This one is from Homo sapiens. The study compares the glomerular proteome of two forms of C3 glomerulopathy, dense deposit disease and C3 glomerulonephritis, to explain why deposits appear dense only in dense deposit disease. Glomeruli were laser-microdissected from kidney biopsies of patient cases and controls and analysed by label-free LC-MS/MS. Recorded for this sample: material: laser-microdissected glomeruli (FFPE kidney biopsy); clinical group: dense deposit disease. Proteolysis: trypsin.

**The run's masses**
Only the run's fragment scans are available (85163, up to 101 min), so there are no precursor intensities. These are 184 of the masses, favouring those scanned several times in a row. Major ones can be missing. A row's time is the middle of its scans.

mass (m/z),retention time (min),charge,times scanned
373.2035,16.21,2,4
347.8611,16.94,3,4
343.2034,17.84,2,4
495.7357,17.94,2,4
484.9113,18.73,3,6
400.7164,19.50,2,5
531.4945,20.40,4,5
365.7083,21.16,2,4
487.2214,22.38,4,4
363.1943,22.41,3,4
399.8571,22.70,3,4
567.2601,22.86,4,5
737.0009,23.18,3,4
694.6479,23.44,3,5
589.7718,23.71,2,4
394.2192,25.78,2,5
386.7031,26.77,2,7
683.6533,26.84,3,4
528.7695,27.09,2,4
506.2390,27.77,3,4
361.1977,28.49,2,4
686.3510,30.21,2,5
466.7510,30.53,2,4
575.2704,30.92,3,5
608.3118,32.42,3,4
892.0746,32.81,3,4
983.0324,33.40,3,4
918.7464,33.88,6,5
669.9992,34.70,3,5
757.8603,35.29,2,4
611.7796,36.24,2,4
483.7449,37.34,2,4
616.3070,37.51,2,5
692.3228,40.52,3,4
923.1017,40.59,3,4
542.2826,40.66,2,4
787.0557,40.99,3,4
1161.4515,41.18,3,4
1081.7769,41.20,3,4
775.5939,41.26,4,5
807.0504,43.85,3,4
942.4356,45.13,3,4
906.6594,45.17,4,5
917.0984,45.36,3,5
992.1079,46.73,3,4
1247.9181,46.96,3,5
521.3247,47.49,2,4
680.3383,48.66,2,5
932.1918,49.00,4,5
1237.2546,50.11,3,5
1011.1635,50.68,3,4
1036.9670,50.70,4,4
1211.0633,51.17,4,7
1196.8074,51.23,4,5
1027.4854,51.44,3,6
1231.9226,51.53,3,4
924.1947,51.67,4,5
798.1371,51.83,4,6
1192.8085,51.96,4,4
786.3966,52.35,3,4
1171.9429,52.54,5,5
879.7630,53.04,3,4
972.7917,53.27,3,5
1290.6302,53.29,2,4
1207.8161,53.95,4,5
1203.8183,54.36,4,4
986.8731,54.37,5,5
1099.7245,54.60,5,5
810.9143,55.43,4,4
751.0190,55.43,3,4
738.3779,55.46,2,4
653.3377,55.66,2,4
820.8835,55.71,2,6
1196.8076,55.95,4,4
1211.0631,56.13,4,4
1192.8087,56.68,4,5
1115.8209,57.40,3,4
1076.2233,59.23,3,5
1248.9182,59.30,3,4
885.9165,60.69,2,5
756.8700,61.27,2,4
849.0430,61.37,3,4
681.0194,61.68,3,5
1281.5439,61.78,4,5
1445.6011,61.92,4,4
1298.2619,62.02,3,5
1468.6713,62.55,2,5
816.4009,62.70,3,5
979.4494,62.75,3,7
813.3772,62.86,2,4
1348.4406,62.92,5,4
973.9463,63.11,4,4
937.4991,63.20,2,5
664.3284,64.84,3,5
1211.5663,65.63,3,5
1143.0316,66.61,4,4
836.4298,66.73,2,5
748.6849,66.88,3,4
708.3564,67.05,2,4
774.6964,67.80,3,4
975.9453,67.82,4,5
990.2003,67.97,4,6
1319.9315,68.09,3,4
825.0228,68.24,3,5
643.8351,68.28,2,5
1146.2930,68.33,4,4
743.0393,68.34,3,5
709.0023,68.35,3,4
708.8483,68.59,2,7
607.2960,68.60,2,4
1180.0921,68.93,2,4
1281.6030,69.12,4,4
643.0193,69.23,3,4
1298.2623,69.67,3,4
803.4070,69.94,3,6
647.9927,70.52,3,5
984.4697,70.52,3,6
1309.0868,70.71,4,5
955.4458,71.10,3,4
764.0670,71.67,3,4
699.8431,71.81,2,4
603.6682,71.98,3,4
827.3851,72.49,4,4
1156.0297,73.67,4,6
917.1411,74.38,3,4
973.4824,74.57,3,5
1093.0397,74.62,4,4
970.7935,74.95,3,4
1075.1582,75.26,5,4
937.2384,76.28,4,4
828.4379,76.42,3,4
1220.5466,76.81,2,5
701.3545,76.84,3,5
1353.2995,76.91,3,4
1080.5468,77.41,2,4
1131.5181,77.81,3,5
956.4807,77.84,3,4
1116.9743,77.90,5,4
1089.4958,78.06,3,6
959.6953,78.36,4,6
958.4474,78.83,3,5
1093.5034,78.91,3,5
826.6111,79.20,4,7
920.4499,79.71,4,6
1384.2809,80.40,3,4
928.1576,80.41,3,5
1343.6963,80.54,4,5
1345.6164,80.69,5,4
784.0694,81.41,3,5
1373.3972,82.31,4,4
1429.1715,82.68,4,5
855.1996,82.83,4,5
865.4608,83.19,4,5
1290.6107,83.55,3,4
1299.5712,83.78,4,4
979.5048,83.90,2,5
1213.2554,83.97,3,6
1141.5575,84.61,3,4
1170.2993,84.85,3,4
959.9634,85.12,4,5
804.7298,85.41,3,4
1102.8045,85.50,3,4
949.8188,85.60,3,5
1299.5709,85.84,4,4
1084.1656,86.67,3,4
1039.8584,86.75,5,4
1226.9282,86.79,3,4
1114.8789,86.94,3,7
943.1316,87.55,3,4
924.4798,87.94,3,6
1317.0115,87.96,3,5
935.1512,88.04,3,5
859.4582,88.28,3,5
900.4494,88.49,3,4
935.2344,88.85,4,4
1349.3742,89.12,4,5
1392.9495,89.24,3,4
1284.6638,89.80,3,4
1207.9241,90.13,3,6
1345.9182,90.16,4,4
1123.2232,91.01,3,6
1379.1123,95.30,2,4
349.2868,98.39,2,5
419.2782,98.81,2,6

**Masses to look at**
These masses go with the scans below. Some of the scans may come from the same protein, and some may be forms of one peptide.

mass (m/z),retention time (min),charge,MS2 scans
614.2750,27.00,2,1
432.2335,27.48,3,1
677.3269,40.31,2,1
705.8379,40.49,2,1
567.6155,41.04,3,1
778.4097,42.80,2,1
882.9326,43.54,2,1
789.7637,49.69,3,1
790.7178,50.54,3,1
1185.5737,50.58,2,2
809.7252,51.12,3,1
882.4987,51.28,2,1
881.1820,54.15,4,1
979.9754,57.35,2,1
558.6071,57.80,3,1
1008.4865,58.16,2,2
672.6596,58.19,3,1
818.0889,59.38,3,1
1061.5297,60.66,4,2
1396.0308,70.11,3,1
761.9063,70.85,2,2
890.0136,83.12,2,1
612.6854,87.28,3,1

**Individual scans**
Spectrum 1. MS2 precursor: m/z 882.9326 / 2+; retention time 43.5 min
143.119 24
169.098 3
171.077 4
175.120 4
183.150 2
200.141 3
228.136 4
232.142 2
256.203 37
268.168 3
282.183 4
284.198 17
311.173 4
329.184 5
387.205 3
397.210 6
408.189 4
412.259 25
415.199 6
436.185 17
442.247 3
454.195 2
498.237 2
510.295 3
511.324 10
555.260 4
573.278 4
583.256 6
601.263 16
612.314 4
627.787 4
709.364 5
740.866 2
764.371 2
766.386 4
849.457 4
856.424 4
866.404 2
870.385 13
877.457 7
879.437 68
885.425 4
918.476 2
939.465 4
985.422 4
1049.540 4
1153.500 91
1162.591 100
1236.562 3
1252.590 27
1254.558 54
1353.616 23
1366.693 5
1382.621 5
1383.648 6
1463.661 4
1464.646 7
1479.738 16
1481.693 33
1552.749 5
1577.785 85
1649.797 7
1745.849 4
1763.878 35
Sequence: [+57.0215]-LLQVTPADSGEYVC[+57.0215]R
Est. probability: 60%
Runners-up: none of these [40%]
Source protein: Basement membrane-specific heparan sulfate proteoglycan core protein (HSPG2, P98160), if the peptide is right
Ion assignments: a(1) 143.119 | y(1) 175.120 | a(2) 256.203 | b(2) 284.198 | int QVT-H2O 311.173 | int QVT 329.184 | b(3) 412.259 | b(4) 511.324 | y(11)++ 627.787 | y(7) 870.385 | y(8) 985.422 | y(10) 1153.500 | y(11)-H2O 1236.562 | y(11) 1254.558 | y(12) 1353.616 | y(13)-H2O 1463.661 | y(13)-NH3 1464.646 | y(13) 1481.693

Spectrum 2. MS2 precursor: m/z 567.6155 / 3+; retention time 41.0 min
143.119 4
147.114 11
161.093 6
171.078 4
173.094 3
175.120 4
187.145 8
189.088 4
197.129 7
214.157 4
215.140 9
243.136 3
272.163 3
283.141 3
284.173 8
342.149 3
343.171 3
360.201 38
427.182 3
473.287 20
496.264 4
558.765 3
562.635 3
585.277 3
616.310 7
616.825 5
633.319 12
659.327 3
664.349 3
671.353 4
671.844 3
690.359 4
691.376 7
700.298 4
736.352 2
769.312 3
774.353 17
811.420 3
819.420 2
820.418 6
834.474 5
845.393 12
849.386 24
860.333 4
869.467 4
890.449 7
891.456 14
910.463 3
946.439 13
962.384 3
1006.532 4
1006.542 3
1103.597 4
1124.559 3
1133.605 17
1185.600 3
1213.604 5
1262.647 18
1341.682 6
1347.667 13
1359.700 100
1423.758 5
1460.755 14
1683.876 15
Sequence: C[+39.9949]VVPGQAHAQVTWHK
Est. probability: 60%
Runners-up: none of these [40%]
Source protein: Basement membrane-specific heparan sulfate proteoglycan core protein (HSPG2, P98160), if the peptide is right
Ion assignments: y(1) 147.114 | int PGQ 283.141 | y(2) 284.173 | b(3) 342.149 | y(12)-H2O++ 671.353 | y(12)-NH3++ 671.844 | y(7) 869.467 | y(8) 1006.532 | y(11) 1262.647 | y(12)-H2O 1341.682 | y(12) 1359.700

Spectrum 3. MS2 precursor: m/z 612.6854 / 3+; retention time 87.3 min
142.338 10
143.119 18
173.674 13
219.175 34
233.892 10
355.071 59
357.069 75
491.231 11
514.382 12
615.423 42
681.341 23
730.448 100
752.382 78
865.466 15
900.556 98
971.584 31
Sequence: EH[+57.0215]LLMALAGIDTLLIR
Est. probability: 25%
Runners-up: none of these [75%]
Source protein: Basement membrane-specific heparan sulfate proteoglycan core protein (HSPG2, P98160), if the peptide is right
Ion assignments: y(5) 615.423 | b(5) 681.341 | y(6) 730.448 | b(6) 752.382 | b(7) 865.466 | y(8) 900.556 | y(9) 971.584

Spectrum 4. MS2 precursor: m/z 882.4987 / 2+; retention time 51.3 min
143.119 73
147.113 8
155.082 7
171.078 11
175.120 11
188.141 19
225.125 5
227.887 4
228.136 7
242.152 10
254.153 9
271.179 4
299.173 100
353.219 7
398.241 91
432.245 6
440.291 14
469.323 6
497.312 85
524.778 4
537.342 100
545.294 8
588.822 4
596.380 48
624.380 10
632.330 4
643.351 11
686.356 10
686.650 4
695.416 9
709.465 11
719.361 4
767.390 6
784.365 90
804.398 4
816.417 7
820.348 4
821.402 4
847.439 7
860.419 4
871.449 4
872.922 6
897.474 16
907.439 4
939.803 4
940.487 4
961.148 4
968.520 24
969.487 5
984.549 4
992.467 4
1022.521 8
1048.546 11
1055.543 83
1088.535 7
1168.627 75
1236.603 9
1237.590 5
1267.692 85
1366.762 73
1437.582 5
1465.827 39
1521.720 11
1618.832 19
Sequence: [+57.0215]-IQVVVLSASDASPPPVK
Est. probability: 75%
Runners-up: none of these [25%]
Source protein: Basement membrane-specific heparan sulfate proteoglycan core protein (HSPG2, P98160), if the peptide is right
Ion assignments: a(1) 143.119 | y(1) 147.113 | int QV 228.136 | a(2) 271.179 | b(2) 299.173 | b(3) 398.241 | y(4) 440.291 | b(4) 497.312 | y(5) 537.342 | b(5) 596.380 | y(6) 624.380 | y(7) 695.416 | b(6) 709.465 | y(9) 897.474 | y(10) 968.520 | y(11) 1055.543 | y(12) 1168.627 | y(13) 1267.692 | y(14) 1366.762 | y(15) 1465.827

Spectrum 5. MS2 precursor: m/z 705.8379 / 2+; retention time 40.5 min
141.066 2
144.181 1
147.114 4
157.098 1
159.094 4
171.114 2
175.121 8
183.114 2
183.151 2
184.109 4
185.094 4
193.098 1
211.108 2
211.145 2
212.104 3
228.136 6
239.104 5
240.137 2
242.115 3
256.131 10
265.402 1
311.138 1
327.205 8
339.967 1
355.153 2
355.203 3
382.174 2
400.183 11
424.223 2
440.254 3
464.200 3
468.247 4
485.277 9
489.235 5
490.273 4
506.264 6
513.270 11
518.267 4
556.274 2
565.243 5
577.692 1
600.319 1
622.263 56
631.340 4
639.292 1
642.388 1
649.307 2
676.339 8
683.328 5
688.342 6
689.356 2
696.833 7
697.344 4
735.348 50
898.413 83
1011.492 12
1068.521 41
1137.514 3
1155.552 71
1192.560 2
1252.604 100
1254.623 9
Sequence: [+57.0215]-TPSGLYLGTC[+57.0215]ER
Est. probability: 85%
Runners-up: none of these [15%]
Source protein: Basement membrane-specific heparan sulfate proteoglycan core protein (HSPG2, P98160)
Ion assignments: int PS-CO 157.098 | int GL 171.114 | y(1) 175.121 | int PS 185.094 | a(2) 228.136 | int PSG 242.115 | b(2) 256.131 | b(4)-H2O 382.174 | b(4) 400.183 | a(5) 485.277 | b(5) 513.270 | int PSGLY 518.267 | y(4) 565.243 | y(5) 622.263 | b(6) 676.339 | precursor-H2O++ 696.833 | y(6) 735.348 | y(7) 898.413 | y(8) 1011.492 | y(9) 1068.521 | y(10) 1155.552 | y(11) 1252.604

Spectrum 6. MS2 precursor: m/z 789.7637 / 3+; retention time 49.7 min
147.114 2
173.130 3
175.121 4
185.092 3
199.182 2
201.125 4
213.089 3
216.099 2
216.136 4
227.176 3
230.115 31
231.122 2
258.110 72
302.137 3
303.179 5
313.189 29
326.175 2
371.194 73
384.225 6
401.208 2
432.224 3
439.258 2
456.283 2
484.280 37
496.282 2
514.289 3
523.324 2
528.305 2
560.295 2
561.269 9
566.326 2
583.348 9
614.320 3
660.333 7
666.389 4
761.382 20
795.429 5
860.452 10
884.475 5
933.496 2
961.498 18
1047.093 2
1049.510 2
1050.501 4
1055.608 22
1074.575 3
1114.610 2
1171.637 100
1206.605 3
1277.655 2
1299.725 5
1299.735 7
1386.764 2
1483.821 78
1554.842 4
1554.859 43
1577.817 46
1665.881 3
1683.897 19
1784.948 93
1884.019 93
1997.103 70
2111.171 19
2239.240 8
Sequence: [+57.0215]-AELLVTEAPSKPITVTVEEQR
Est. probability: 90%
Source protein: Basement membrane-specific heparan sulfate proteoglycan core protein (HSPG2, P98160)
Ion assignments: int VT-CO 173.130 | y(1) 175.121 | int PS 185.092 | int LL-CO 199.182 | int VT 201.125 | int SK 216.136 | int LL 227.176 | a(2) 230.115 | b(2) 258.110 | int TEA 302.137 | y(2) 303.179 | int PSK 313.189 | b(3) 371.194 | int APSK 384.225 | int VTEA 401.208 | y(3) 432.224 | a(4) 456.283 | b(4) 484.280 | int PSKPI 523.324 | y(4) 561.269 | b(5) 583.348 | y(5) 660.333 | b(6)-H2O 666.389 | y(6) 761.382 | b(7)-H2O 795.429 | y(7) 860.452 | b(8) 884.475 | y(8) 961.498 | y(19)-NH3++ 1047.093 | y(9) 1074.575 | y(10) 1171.637 | y(11) 1299.725 | y(12) 1386.764 | y(13) 1483.821 | y(14) 1554.859 | y(15)-H2O 1665.881 | y(15) 1683.897 | y(16) 1784.948 | y(17) 1884.019 | y(18) 1997.103 | y(20) 2239.240

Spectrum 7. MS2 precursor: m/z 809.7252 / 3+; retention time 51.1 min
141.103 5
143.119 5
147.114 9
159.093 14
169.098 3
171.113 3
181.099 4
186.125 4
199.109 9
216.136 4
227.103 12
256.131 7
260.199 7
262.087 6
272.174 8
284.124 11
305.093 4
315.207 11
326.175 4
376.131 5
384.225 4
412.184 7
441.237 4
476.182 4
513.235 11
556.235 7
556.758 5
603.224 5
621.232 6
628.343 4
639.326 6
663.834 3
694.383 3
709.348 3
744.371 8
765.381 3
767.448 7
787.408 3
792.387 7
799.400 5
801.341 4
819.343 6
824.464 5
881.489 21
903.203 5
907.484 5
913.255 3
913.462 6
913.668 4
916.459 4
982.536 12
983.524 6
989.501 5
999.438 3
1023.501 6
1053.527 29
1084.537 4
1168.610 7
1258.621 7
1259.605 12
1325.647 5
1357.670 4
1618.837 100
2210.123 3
Sequence: [+57.0215]-C[+57.0215]SATGSPTPTLEWTGGPGGQLPAK
Est. probability: 90%
Source protein: Basement membrane-specific heparan sulfate proteoglycan core protein (HSPG2, P98160)
Ion assignments: y(1) 147.114 | immonium W 159.093 | b(2) 305.093 | y(3) 315.207 | b(3) 376.131 | y(8)++ 384.225 | int PTLE 441.237 | b(6)-H2O 603.224 | b(6) 621.232 | y(8) 767.448 | b(8) 819.343 | y(9) 824.464 | y(10) 881.489 | y(11) 982.536 | b(10)-H2O 999.438 | y(22)-NH3++ 1053.527 | y(12) 1168.610 | y(23) 2210.123

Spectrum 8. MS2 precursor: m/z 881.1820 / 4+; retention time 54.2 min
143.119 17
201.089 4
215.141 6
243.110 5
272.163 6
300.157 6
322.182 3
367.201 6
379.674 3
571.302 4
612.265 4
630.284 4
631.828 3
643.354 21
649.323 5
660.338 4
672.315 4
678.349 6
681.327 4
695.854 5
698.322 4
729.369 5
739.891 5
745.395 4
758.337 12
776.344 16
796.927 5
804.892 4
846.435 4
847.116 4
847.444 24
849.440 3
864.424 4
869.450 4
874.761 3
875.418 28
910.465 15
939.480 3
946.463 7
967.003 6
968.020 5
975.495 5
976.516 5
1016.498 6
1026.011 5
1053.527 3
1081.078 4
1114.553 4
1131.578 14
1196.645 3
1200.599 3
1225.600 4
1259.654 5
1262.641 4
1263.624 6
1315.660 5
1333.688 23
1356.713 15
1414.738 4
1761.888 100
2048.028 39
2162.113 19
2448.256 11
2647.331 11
Sequence: [+57.0215]-IESSSSQVAEGQTLDLNC[+57.0215]LVAGQAHAQVTWHK
Est. probability: 40%
Runners-up: none of these [60%]
Source protein: Basement membrane-specific heparan sulfate proteoglycan core protein (HSPG2, P98160), if the peptide is right
Ion assignments: a(1) 143.119 | a(2) 272.163 | b(2) 300.157 | y(4) 571.302 | b(6)-H2O 630.284 | y(11)++ 631.828 | b(7)-H2O 758.337 | b(7) 776.344 | b(8) 875.418 | y(16)++ 910.465 | b(9) 946.463 | y(17)++ 967.003 | y(19)++ 1081.078 | y(20)++ 1131.578 | y(11) 1262.641 | y(12)-H2O 1315.660 | y(12) 1333.688 | y(13)-H2O 1414.738 | y(18) 2048.028 | y(24) 2647.331

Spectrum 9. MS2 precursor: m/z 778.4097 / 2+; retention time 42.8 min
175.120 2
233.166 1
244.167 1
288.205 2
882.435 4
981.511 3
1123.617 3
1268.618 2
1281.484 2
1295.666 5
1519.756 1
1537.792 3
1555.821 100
Sequence: FLGDK[+14.0157]VTSYGGELR
Est. probability: 40%
Runners-up: none of these [60%]
Source protein: Basement membrane-specific heparan sulfate proteoglycan core protein (HSPG2, P98160), if the peptide is right
Ion assignments: y(1) 175.120 | a(2) 233.166 | y(2) 288.205 | y(8) 882.435 | y(9) 981.511 | y(10) 1123.617 | b(12) 1268.618 | y(12) 1295.666 | precursor 1555.821

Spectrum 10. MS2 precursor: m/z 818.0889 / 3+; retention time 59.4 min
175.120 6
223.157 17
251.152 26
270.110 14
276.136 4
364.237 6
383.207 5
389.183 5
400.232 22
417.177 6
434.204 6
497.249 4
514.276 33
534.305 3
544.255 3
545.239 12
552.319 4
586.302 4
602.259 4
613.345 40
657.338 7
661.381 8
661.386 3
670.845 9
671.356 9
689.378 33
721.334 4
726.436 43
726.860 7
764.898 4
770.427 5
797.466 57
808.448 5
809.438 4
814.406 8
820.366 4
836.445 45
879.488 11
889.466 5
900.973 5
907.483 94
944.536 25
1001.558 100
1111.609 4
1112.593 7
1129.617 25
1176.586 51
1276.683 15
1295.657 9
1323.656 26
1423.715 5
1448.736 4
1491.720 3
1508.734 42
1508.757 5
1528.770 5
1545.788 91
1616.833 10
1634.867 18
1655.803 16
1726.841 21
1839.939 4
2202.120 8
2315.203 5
Sequence: HLISTHFAPGDFQGFALVNPQR
Est. probability: 99%
Source protein: Basement membrane-specific heparan sulfate proteoglycan core protein (HSPG2, P98160)
Ion assignments: y(1) 175.120 | a(2) 223.157 | b(2) 251.152 | int PGD 270.110 | int FQ 276.136 | b(3) 364.237 | y(3)-NH3 383.207 | y(3) 400.232 | int PGDF 417.177 | y(4)-NH3 497.249 | y(4) 514.276 | b(5)-H2O 534.305 | int PGDFQ 545.239 | b(5) 552.319 | int PGDFQG 602.259 | y(5) 613.345 | a(6) 661.381 | b(6) 689.378 | y(6) 726.436 | y(7) 797.466 | a(7) 808.448 | b(7) 836.445 | a(8) 879.488 | b(8)-H2O 889.466 | b(8) 907.483 | y(8) 944.536 | y(9) 1001.558 | y(10)-NH3 1112.593 | y(10) 1129.617 | b(11) 1176.586 | y(11) 1276.683 | a(12) 1295.657 | b(12) 1323.656 | y(13) 1448.736 | b(14)-NH3 1491.720 | b(14) 1508.734 | y(14)-NH3 1528.770 | y(14) 1545.788 | y(15) 1616.833 | b(15) 1655.803 | b(16) 1726.841 | b(17) 1839.939 | y(20) 2202.120 | y(21) 2315.203

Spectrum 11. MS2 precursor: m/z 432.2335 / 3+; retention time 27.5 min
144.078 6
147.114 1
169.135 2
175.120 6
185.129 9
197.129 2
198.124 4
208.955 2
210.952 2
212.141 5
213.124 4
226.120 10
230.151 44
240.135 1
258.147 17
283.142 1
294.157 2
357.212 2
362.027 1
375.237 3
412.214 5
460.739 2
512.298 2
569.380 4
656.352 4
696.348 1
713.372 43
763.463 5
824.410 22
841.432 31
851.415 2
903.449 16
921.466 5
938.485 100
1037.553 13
Sequence: [+57.0215]-SIVPQGGSHSLR
Est. probability: 70%
Runners-up: none of these [30%]
Source protein: Basement membrane-specific heparan sulfate proteoglycan core protein (HSPG2, P98160), if the peptide is right
Ion assignments: int VP-CO 169.135 | y(1) 175.120 | int VP 197.129 | int PQ-CO 198.124 | int PQ 226.120 | a(2) 230.151 | b(2)-H2O 240.135 | b(2) 258.147 | int PQG 283.142 | b(3) 357.212 | y(3) 375.237 | y(8)-H2O++ 412.214 | b(9)++ 460.739 | y(4) 512.298 | y(6) 656.352 | y(7)-NH3 696.348 | y(7) 713.372 | y(8)-NH3 824.410 | y(8) 841.432 | y(9)-NH3 921.466 | y(9) 938.485 | y(10) 1037.553

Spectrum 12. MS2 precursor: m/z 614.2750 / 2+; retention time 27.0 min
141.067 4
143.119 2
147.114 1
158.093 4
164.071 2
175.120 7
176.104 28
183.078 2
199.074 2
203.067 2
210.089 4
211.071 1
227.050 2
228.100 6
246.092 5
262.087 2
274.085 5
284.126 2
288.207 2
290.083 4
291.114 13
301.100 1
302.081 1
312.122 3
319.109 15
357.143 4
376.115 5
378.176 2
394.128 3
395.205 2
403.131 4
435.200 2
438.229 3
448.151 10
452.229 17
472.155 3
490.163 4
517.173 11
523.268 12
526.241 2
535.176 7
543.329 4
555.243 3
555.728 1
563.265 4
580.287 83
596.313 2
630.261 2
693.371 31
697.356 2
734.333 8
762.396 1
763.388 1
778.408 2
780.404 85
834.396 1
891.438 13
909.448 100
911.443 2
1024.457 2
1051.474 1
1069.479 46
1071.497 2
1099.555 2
Sequence: [+57.0215]-TC[+57.0215]ESLGAGGYR
Est. probability: 85%
Runners-up: none of these [15%]
Source protein: Basement membrane-specific heparan sulfate proteoglycan core protein (HSPG2, P98160)
Ion assignments: y(1)-NH3 158.093 | y(1) 175.120 | int C[+57.0215]E-CO 262.087 | int C[+57.0215]E 290.083 | a(2) 291.114 | b(2)-H2O 301.100 | b(2) 319.109 | y(3)-NH3 378.176 | y(3) 395.205 | y(4)-NH3 435.200 | b(3) 448.151 | y(4) 452.229 | b(4)-H2O 517.173 | y(5) 523.268 | y(10)-H2O++ 526.241 | y(6)-NH3 563.265 | y(6) 580.287 | b(5)-H2O 630.261 | y(7) 693.371 | y(8)-H2O 762.396 | y(8) 780.404 | y(9)-H2O 891.438 | y(9) 909.448 | y(10)-H2O 1051.474 | y(10) 1069.479

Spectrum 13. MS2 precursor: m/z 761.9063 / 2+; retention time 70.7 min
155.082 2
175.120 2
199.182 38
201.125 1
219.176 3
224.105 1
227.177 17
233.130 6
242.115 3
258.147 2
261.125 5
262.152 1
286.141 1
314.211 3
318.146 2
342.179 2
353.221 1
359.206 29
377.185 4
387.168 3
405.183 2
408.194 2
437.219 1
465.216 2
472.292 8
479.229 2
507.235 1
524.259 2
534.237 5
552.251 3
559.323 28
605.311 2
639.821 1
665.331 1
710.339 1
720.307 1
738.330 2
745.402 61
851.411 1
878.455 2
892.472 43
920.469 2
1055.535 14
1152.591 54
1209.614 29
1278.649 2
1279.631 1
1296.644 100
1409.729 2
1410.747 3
Sequence: LLSGPYFWSLPSR
Est. probability: 99%
Source protein: Basement membrane-specific heparan sulfate proteoglycan core protein (HSPG2, P98160)
Ion assignments: int GP 155.082 | y(1) 175.120 | a(2) 199.182 | int LS 201.125 | int SGP-H2O 224.105 | b(2) 227.177 | int PY-CO 233.130 | int SGP 242.115 | int LSG 258.147 | int PY 261.125 | y(2) 262.152 | b(3) 314.211 | int GPY 318.146 | y(3)-NH3 342.179 | b(4)-H2O 353.221 | y(3) 359.206 | int SGPY 405.183 | int PYF 408.194 | int GPYF 465.216 | y(4) 472.292 | y(5) 559.323 | y(10)++ 605.311 | y(11)-H2O++ 639.821 | y(6) 745.402 | y(7) 892.472 | y(8) 1055.535 | y(9) 1152.591 | y(10) 1209.614 | y(11) 1296.644 | y(12) 1409.729

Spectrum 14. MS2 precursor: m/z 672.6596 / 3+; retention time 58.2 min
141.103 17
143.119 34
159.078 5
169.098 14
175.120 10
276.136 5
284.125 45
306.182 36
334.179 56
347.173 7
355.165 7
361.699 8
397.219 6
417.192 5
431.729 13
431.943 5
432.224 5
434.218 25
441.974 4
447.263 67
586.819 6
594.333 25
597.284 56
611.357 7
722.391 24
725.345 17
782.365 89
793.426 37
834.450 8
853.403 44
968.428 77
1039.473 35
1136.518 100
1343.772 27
Sequence: [+57.0215]-LYIFQASPADAGQYVC[+57.0215]R
Est. probability: 75%
Runners-up: none of these [25%]
Source protein: Basement membrane-specific heparan sulfate proteoglycan core protein (HSPG2, P98160), if the peptide is right
Ion assignments: int PA-CO 141.103 | a(1) 143.119 | int AS 159.078 | int PA 169.098 | y(1) 175.120 | int FQ 276.136 | int PAD 284.125 | a(2) 306.182 | b(2) 334.179 | int FQA 347.173 | int PADA 355.165 | y(3)-NH3 417.192 | y(3) 434.218 | b(3) 447.263 | b(4) 594.333 | y(4) 597.284 | b(5) 722.391 | y(5) 725.345 | y(6) 782.365 | b(6) 793.426 | y(7) 853.403 | y(8) 968.428 | y(9) 1039.473 | y(10) 1136.518

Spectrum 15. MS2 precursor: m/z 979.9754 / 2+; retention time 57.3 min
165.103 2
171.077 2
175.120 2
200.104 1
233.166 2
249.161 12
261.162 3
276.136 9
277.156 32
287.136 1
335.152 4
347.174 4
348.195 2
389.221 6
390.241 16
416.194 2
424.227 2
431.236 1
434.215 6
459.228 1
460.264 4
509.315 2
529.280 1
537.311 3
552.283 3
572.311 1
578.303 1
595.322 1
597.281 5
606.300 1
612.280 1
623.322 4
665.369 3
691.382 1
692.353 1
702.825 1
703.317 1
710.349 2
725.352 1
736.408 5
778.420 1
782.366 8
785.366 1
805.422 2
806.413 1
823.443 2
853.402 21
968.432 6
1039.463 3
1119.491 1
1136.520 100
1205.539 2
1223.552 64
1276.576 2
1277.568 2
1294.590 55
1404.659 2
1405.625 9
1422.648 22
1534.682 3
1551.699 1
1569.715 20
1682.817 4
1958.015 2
Sequence: LYIFQASPADAGQYVC[+57.0215]R
Est. probability: 99%
Source protein: Basement membrane-specific heparan sulfate proteoglycan core protein (HSPG2, P98160)
Ion assignments: y(1) 175.120 | int QA 200.104 | int IF-CO 233.166 | a(2) 249.161 | int IF 261.162 | int FQ 276.136 | b(2) 277.156 | int QAS 287.136 | y(2) 335.152 | int FQA 347.174 | int IFQ 389.221 | b(3) 390.241 | int YIF 424.227 | y(3) 434.215 | a(4) 509.315 | b(4) 537.311 | int YIFQ 552.283 | y(4) 597.281 | y(11)++ 612.280 | b(5) 665.369 | y(13)-H2O++ 702.825 | y(13)-NH3++ 703.317 | y(5) 725.352 | b(6) 736.408 | y(6) 782.366 | y(14)++ 785.366 | b(7)-H2O 805.422 | b(7)-NH3 806.413 | b(7) 823.443 | y(7) 853.402 | y(8) 968.432 | y(9) 1039.463 | y(10)-NH3 1119.491 | y(10) 1136.520 | y(11)-H2O 1205.539 | y(11) 1223.552 | y(12)-H2O 1276.576 | y(12)-NH3 1277.568 | y(12) 1294.590 | y(13)-NH3 1405.625 | y(13) 1422.648 | y(14)-H2O 1551.699 | y(14) 1569.715 | y(15) 1682.817

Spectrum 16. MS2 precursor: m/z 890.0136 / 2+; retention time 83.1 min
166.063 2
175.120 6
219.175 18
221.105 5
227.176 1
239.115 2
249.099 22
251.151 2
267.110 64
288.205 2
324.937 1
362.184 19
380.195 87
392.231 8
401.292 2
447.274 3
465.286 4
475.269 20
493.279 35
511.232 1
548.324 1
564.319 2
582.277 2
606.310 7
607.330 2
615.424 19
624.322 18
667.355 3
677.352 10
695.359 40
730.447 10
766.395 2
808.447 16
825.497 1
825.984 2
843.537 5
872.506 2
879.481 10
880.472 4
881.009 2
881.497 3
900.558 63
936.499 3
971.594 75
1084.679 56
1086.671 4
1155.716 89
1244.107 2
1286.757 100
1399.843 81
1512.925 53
Sequence: EHLLMALAGIDTLLIR
Est. probability: 99%
Source protein: Basement membrane-specific heparan sulfate proteoglycan core protein (HSPG2, P98160)
Ion assignments: y(1) 175.120 | int LL 227.176 | a(2) 239.115 | b(2)-H2O 249.099 | int HL 251.151 | b(2) 267.110 | y(2) 288.205 | b(3)-H2O 362.184 | b(3) 380.195 | y(3) 401.292 | a(4) 465.286 | b(4)-H2O 475.269 | b(4) 493.279 | b(5)-H2O 606.310 | y(5) 615.424 | b(5) 624.322 | b(6)-H2O 677.352 | b(6) 695.359 | y(6) 730.447 | b(7) 808.447 | y(15)++ 825.497 | y(7) 843.537 | b(8) 879.481 | precursor-H2O++ 881.009 | y(8) 900.558 | b(9) 936.499 | y(9) 971.594 | y(10) 1084.679 | y(11) 1155.716 | y(12) 1286.757 | y(13) 1399.843 | y(14) 1512.925

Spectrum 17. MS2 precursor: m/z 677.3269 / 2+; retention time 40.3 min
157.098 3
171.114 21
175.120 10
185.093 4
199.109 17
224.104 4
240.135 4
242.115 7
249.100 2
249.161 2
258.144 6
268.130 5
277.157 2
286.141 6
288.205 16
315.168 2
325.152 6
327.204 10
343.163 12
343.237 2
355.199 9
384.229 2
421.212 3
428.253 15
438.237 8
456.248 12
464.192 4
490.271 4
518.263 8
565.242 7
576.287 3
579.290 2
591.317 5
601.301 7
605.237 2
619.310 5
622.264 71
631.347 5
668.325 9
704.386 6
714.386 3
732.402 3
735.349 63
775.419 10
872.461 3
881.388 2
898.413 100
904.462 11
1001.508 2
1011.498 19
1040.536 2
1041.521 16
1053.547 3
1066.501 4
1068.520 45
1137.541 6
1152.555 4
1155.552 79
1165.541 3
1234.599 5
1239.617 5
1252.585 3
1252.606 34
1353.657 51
Against scan 5, this peptide measures about 57.02 Da lighter. The peaks in common include that scan's y(4), y(5), y(6), y(7), y(8), y(9), y(10) and y(11). Moved by the same mass: that scan's b(2) to 199.109, b(4) to 343.163, b(5) to 456.248, b(6) to 619.310.
Sequence: TPSGLYLGTC[+57.0215]ER
Est. probability: 99%
Source protein: Basement membrane-specific heparan sulfate proteoglycan core protein (HSPG2, P98160)
Ion assignments: int PS-CO 157.098 | a(2) 171.114 | y(1) 175.120 | int PS 185.093 | b(2) 199.109 | int PSG-H2O 224.104 | int PSG 242.115 | int LY-CO 249.161 | a(3) 258.144 | b(3)-H2O 268.130 | int LY 277.157 | b(3) 286.141 | a(4) 315.168 | b(4)-H2O 325.152 | b(4) 343.163 | int PSGL 355.199 | int SGLY 421.212 | a(5) 428.253 | b(5)-H2O 438.237 | b(5) 456.248 | y(3) 464.192 | int PSGLY 518.263 | y(4) 565.242 | a(6) 591.317 | b(6)-H2O 601.301 | y(5)-NH3 605.237 | b(6) 619.310 | y(5) 622.264 | int PSGLYL 631.347 | precursor-H2O++ 668.325 | b(7)-H2O 714.386 | b(7) 732.402 | y(6) 735.349 | b(9)-H2O 872.461 | y(7)-NH3 881.388 | y(7) 898.413 | y(8) 1011.498 | y(9) 1068.520 | y(10)-H2O 1137.541 | y(10) 1155.552 | y(11)-H2O 1234.599 | y(11) 1252.606 | precursor 1353.657

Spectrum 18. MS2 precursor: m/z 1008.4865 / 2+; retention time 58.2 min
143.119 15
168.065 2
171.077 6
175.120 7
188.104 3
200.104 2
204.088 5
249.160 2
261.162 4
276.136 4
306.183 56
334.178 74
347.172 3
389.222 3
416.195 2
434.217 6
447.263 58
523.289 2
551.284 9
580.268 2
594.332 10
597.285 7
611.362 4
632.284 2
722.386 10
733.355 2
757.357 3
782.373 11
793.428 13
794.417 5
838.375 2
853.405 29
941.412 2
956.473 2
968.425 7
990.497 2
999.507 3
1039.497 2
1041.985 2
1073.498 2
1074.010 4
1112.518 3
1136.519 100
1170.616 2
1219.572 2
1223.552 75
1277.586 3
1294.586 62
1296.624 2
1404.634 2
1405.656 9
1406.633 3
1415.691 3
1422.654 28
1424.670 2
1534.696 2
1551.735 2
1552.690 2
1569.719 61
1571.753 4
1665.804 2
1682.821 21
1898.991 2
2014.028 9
Against scan 15, the neutral mass is about 57.02 Da heavier. Shared peaks include scan 15's y(7), y(8), y(10), y(11), y(12), y(13), y(14) and y(15). Moved by the same mass: that scan's b(2) to 334.178, b(3) to 447.263, b(4) to 594.332, b(5) to 722.386, b(6) to 793.428.
Sequence: [+57.0215]-LYIFQASPADAGQYVC[+57.0215]R
Est. probability: 75%
Runners-up: none of these [25%]
Source protein: Basement membrane-specific heparan sulfate proteoglycan core protein (HSPG2, P98160), if the peptide is right
Ion assignments: a(1) 143.119 | y(1) 175.120 | int QA 200.104 | int IF 261.162 | int FQ 276.136 | a(2) 306.183 | b(2) 334.178 | int FQA 347.172 | int IFQ 389.222 | y(3) 434.217 | b(3) 447.263 | b(4) 594.332 | y(4) 597.285 | b(5) 722.386 | y(6) 782.373 | b(6) 793.428 | y(7) 853.405 | y(8) 968.425 | y(10) 1136.519 | y(11) 1223.552 | y(12) 1294.586 | y(13)-H2O 1404.634 | y(13) 1422.654 | y(14)-NH3 1552.690 | y(14) 1569.719 | y(15) 1682.821

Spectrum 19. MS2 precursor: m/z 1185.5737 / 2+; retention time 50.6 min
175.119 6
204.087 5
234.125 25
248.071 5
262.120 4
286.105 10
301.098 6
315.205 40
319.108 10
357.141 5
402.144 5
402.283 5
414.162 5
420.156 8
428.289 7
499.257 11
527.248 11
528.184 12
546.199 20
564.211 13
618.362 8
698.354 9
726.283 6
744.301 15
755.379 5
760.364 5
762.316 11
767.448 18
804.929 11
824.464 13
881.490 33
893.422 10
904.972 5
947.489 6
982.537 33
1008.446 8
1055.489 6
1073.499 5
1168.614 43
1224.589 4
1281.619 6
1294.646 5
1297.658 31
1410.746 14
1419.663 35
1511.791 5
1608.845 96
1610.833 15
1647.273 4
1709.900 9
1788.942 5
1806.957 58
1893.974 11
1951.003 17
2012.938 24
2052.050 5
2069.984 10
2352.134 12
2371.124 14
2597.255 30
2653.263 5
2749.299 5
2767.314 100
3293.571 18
Relative to scan 7, the neutral mass is about 57.02 Da lighter. The peaks in common include scan 7's y(3), y(8), y(9), y(10), y(11) and y(12). Moved by the same mass: scan 7's b(2) to 248.071, b(3) to 319.108, b(6) to 564.211, b(8) to 762.316.
Sequence: C[+57.0215]SATGSPTPTLEWTGGPGGQLPAK
Est. probability: 99%
Source protein: Basement membrane-specific heparan sulfate proteoglycan core protein (HSPG2, P98160)
Ion assignments: b(2) 248.071 | b(3)-H2O 301.098 | y(3) 315.205 | b(3) 319.108 | b(4)-H2O 402.144 | b(4) 420.156 | y(4) 428.289 | b(6)-H2O 546.199 | b(6) 564.211 | b(8)-H2O 744.301 | b(8) 762.316 | y(8) 767.448 | y(16)++ 804.929 | y(9) 824.464 | y(10) 881.490 | y(19)++ 947.489 | y(11) 982.537 | b(11)-H2O 1055.489 | b(11) 1073.499 | y(12) 1168.614 | y(13) 1297.658 | y(14) 1410.746 | y(15) 1511.791 | y(16) 1608.845 | y(17) 1709.900 | y(18)-H2O 1788.942 | y(18) 1806.957 | y(19) 1893.974 | y(20) 1951.003 | y(21) 2052.050

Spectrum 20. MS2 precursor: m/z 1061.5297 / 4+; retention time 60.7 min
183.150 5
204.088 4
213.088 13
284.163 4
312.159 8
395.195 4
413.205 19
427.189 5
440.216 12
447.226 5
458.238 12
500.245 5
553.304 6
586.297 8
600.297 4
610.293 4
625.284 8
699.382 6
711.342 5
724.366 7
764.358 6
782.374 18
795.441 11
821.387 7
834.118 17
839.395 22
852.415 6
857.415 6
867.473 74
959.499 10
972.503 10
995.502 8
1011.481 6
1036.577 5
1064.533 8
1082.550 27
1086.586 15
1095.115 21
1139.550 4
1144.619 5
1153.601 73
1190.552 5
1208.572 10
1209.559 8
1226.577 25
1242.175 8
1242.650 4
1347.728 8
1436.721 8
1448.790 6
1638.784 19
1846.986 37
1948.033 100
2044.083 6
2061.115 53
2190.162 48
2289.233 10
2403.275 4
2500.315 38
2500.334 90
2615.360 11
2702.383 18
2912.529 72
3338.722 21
Sequence: no confident match

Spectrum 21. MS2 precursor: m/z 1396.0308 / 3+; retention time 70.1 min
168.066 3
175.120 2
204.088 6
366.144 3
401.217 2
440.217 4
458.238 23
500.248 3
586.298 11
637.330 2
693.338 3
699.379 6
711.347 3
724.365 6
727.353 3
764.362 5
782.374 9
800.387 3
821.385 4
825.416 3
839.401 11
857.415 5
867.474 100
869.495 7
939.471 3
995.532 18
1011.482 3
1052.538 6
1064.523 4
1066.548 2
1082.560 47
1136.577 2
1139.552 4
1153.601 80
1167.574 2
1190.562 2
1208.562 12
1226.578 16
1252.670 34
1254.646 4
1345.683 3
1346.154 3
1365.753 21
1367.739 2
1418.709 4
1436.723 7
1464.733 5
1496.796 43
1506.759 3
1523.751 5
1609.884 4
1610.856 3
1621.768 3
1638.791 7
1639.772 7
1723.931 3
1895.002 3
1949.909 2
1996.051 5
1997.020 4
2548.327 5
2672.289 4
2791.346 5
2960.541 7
Sequence: YTLSYTAGPQGSPLSDPDVQITGNNIMLVASQPALQGPER
Est. probability: 99%
Source protein: Basement membrane-specific heparan sulfate proteoglycan core protein (HSPG2, P98160)
Ion assignments: y(1) 175.120 | y(3) 401.217 | int PDVQ 440.217 | y(4) 458.238 | y(5) 586.298 | y(6) 699.379 | b(6)-H2O 711.347 | b(7)-H2O 782.374 | b(7) 800.387 | b(8)-H2O 839.401 | b(8) 857.415 | y(8) 867.474 | y(9) 995.532 | b(10)-H2O 1064.523 | y(10) 1082.560 | y(11)-NH3 1136.577 | b(11) 1139.552 | y(11) 1153.601 | b(12)-H2O 1208.562 | b(12) 1226.578 | y(12) 1252.670 | y(13) 1365.753 | b(14)-H2O 1418.709 | b(14) 1436.723 | y(14) 1496.796 | b(15) 1523.751 | y(15) 1609.884 | b(16)-NH3 1621.768 | b(16) 1638.791 | y(16) 1723.931 | y(18) 1895.002 | b(19) 1949.909 | y(19) 1996.051 | y(24) 2548.327 | b(26)-H2O 2672.289 | y(28) 2960.541

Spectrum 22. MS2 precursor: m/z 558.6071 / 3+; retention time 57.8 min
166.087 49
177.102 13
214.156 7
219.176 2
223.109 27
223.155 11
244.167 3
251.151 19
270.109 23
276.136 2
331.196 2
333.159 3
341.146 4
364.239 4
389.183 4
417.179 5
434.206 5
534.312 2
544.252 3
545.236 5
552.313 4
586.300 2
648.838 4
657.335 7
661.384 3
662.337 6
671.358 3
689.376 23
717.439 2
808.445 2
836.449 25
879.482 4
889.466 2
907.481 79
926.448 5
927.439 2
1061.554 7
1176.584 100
Compared with scan 10, this peptide measures about 778.45 Da lighter. Recurring here: scan 10's b(2), b(3), b(5), b(6), b(7), b(8) and b(11). Shifted by that mass: that scan's y(8) to 166.087 (y(1) here), y(9) to 223.109 (y(2) here).
Sequence: HLISTHFAPGDFQGF
Est. probability: 99%
Source protein: Basement membrane-specific heparan sulfate proteoglycan core protein (HSPG2, P98160)
Ion assignments: y(1) 166.087 | y(2) 223.109 | a(2) 223.155 | b(2) 251.151 | int PGD 270.109 | int FQ 276.136 | y(3)-H2O 333.159 | int APGD 341.146 | b(3) 364.239 | int PGDF 417.179 | int PGDFQ 545.236 | b(5) 552.313 | a(6) 661.384 | b(12)++ 662.337 | b(6)-H2O 671.358 | b(6) 689.376 | a(7) 808.445 | b(7) 836.449 | a(8) 879.482 | b(8)-H2O 889.466 | b(8) 907.481 | b(10) 1061.554 | b(11) 1176.584

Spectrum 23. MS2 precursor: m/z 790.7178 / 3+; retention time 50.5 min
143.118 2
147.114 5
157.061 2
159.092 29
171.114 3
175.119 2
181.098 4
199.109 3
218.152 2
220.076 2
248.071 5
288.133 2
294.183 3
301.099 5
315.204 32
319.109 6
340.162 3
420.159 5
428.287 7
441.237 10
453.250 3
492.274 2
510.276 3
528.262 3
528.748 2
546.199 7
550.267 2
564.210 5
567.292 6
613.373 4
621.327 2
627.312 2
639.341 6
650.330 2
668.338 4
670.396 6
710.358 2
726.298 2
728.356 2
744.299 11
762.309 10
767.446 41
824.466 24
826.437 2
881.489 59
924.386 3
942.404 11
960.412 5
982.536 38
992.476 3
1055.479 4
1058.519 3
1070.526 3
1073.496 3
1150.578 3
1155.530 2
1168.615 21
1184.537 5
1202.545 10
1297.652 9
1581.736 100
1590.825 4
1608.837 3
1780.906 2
Same neutral mass as scan 19, in a different charge state and at about the same time. Recurring here: that scan's y(4), y(8), y(9), y(10), y(11), y(12), y(13) and y(16).
Sequence: C[+57.0215]SATGSPTPTLEWTGGPGGQLPAK
Est. probability: 99%
Source protein: Basement membrane-specific heparan sulfate proteoglycan core protein (HSPG2, P98160)
Ion assignments: y(1) 147.114 | immonium W 159.092 | int PT-CO 171.114 | int PT-H2O 181.098 | int PT 199.109 | y(2) 218.152 | a(2) 220.076 | b(2) 248.071 | int WT 288.133 | b(3)-H2O 301.099 | y(3) 315.204 | b(3) 319.109 | int PGGQ 340.162 | b(4) 420.159 | y(4) 428.287 | int PTLE 441.237 | int PGGQL 453.250 | b(6)-H2O 546.199 | b(6) 564.210 | y(6) 613.373 | int PTLEW 627.312 | int PTPTLE 639.341 | y(7) 670.396 | b(8)-H2O 744.299 | b(8) 762.309 | y(8) 767.446 | y(9) 824.466 | y(10) 881.489 | b(10)-H2O 942.404 | b(10) 960.412 | y(11) 982.536 | b(11)-H2O 1055.479 | b(11) 1073.496 | y(12) 1168.615 | b(12)-H2O 1184.537 | b(12) 1202.545 | y(13) 1297.652 | y(16)-H2O 1590.825 | y(16) 1608.837

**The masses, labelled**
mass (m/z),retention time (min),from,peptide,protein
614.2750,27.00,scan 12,[+57.0215]-TC[+57.0215]ESLGAGGYR,HSPG2
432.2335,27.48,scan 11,[+57.0215]-SIVPQGGSHSLR (uncertain),"HSPG2, if the peptide is right"
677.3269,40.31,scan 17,TPSGLYLGTC[+57.0215]ER,HSPG2
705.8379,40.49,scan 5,[+57.0215]-TPSGLYLGTC[+57.0215]ER,HSPG2
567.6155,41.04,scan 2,C[+39.9949]VVPGQAHAQVTWHK (uncertain),"HSPG2, if the peptide is right"
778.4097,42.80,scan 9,FLGDK[+14.0157]VTSYGGELR (only a guess),"HSPG2, if the peptide is right"
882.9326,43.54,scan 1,[+57.0215]-LLQVTPADSGEYVC[+57.0215]R (uncertain),"HSPG2, if the peptide is right"
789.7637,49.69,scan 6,[+57.0215]-AELLVTEAPSKPITVTVEEQR,HSPG2
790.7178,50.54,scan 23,C[+57.0215]SATGSPTPTLEWTGGPGGQLPAK,HSPG2
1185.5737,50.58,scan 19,C[+57.0215]SATGSPTPTLEWTGGPGGQLPAK,HSPG2
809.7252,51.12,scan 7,[+57.0215]-C[+57.0215]SATGSPTPTLEWTGGPGGQLPAK,HSPG2
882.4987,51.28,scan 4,[+57.0215]-IQVVVLSASDASPPPVK (uncertain),"HSPG2, if the peptide is right"
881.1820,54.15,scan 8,[+57.0215]-IESSSSQVAEGQTLDLNC[+57.0215]LVAGQAHAQVTWHK (only a guess),"HSPG2, if the peptide is right"
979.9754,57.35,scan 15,LYIFQASPADAGQYVC[+57.0215]R,HSPG2
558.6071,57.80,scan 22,HLISTHFAPGDFQGF,HSPG2
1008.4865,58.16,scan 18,[+57.0215]-LYIFQASPADAGQYVC[+57.0215]R (uncertain),"HSPG2, if the peptide is right"
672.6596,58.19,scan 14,[+57.0215]-LYIFQASPADAGQYVC[+57.0215]R (uncertain),"HSPG2, if the peptide is right"
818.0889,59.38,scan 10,HLISTHFAPGDFQGFALVNPQR,HSPG2
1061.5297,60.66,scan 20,no label,-
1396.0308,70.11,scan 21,YTLSYTAGPQGSPLSDPDVQITGNNIMLVASQPALQGPER,HSPG2
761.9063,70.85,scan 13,LLSGPYFWSLPSR,HSPG2
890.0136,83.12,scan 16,EHLLMALAGIDTLLIR,HSPG2
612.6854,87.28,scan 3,EH[+57.0215]LLMALAGIDTLLIR (only a guess),"HSPG2, if the peptide is right"

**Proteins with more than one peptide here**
- Scans 5, 6, 7, 10, 12, 13, 15, 16, 17, 19, 21, 22 and 23: 10 peptides of Basement membrane-specific heparan sulfate proteoglycan core protein (HSPG2, P98160). These scans cover residues 984-996, 1075-1090, 1147-1158, 1342-1363, 1417-1456, 1627-1637, 1759-1779, 1887-1910 and 2296-2312 of its 4391 residues. Scans 1, 2, 3, 4, 8, 9, 11, 14 and 18 may belong here too.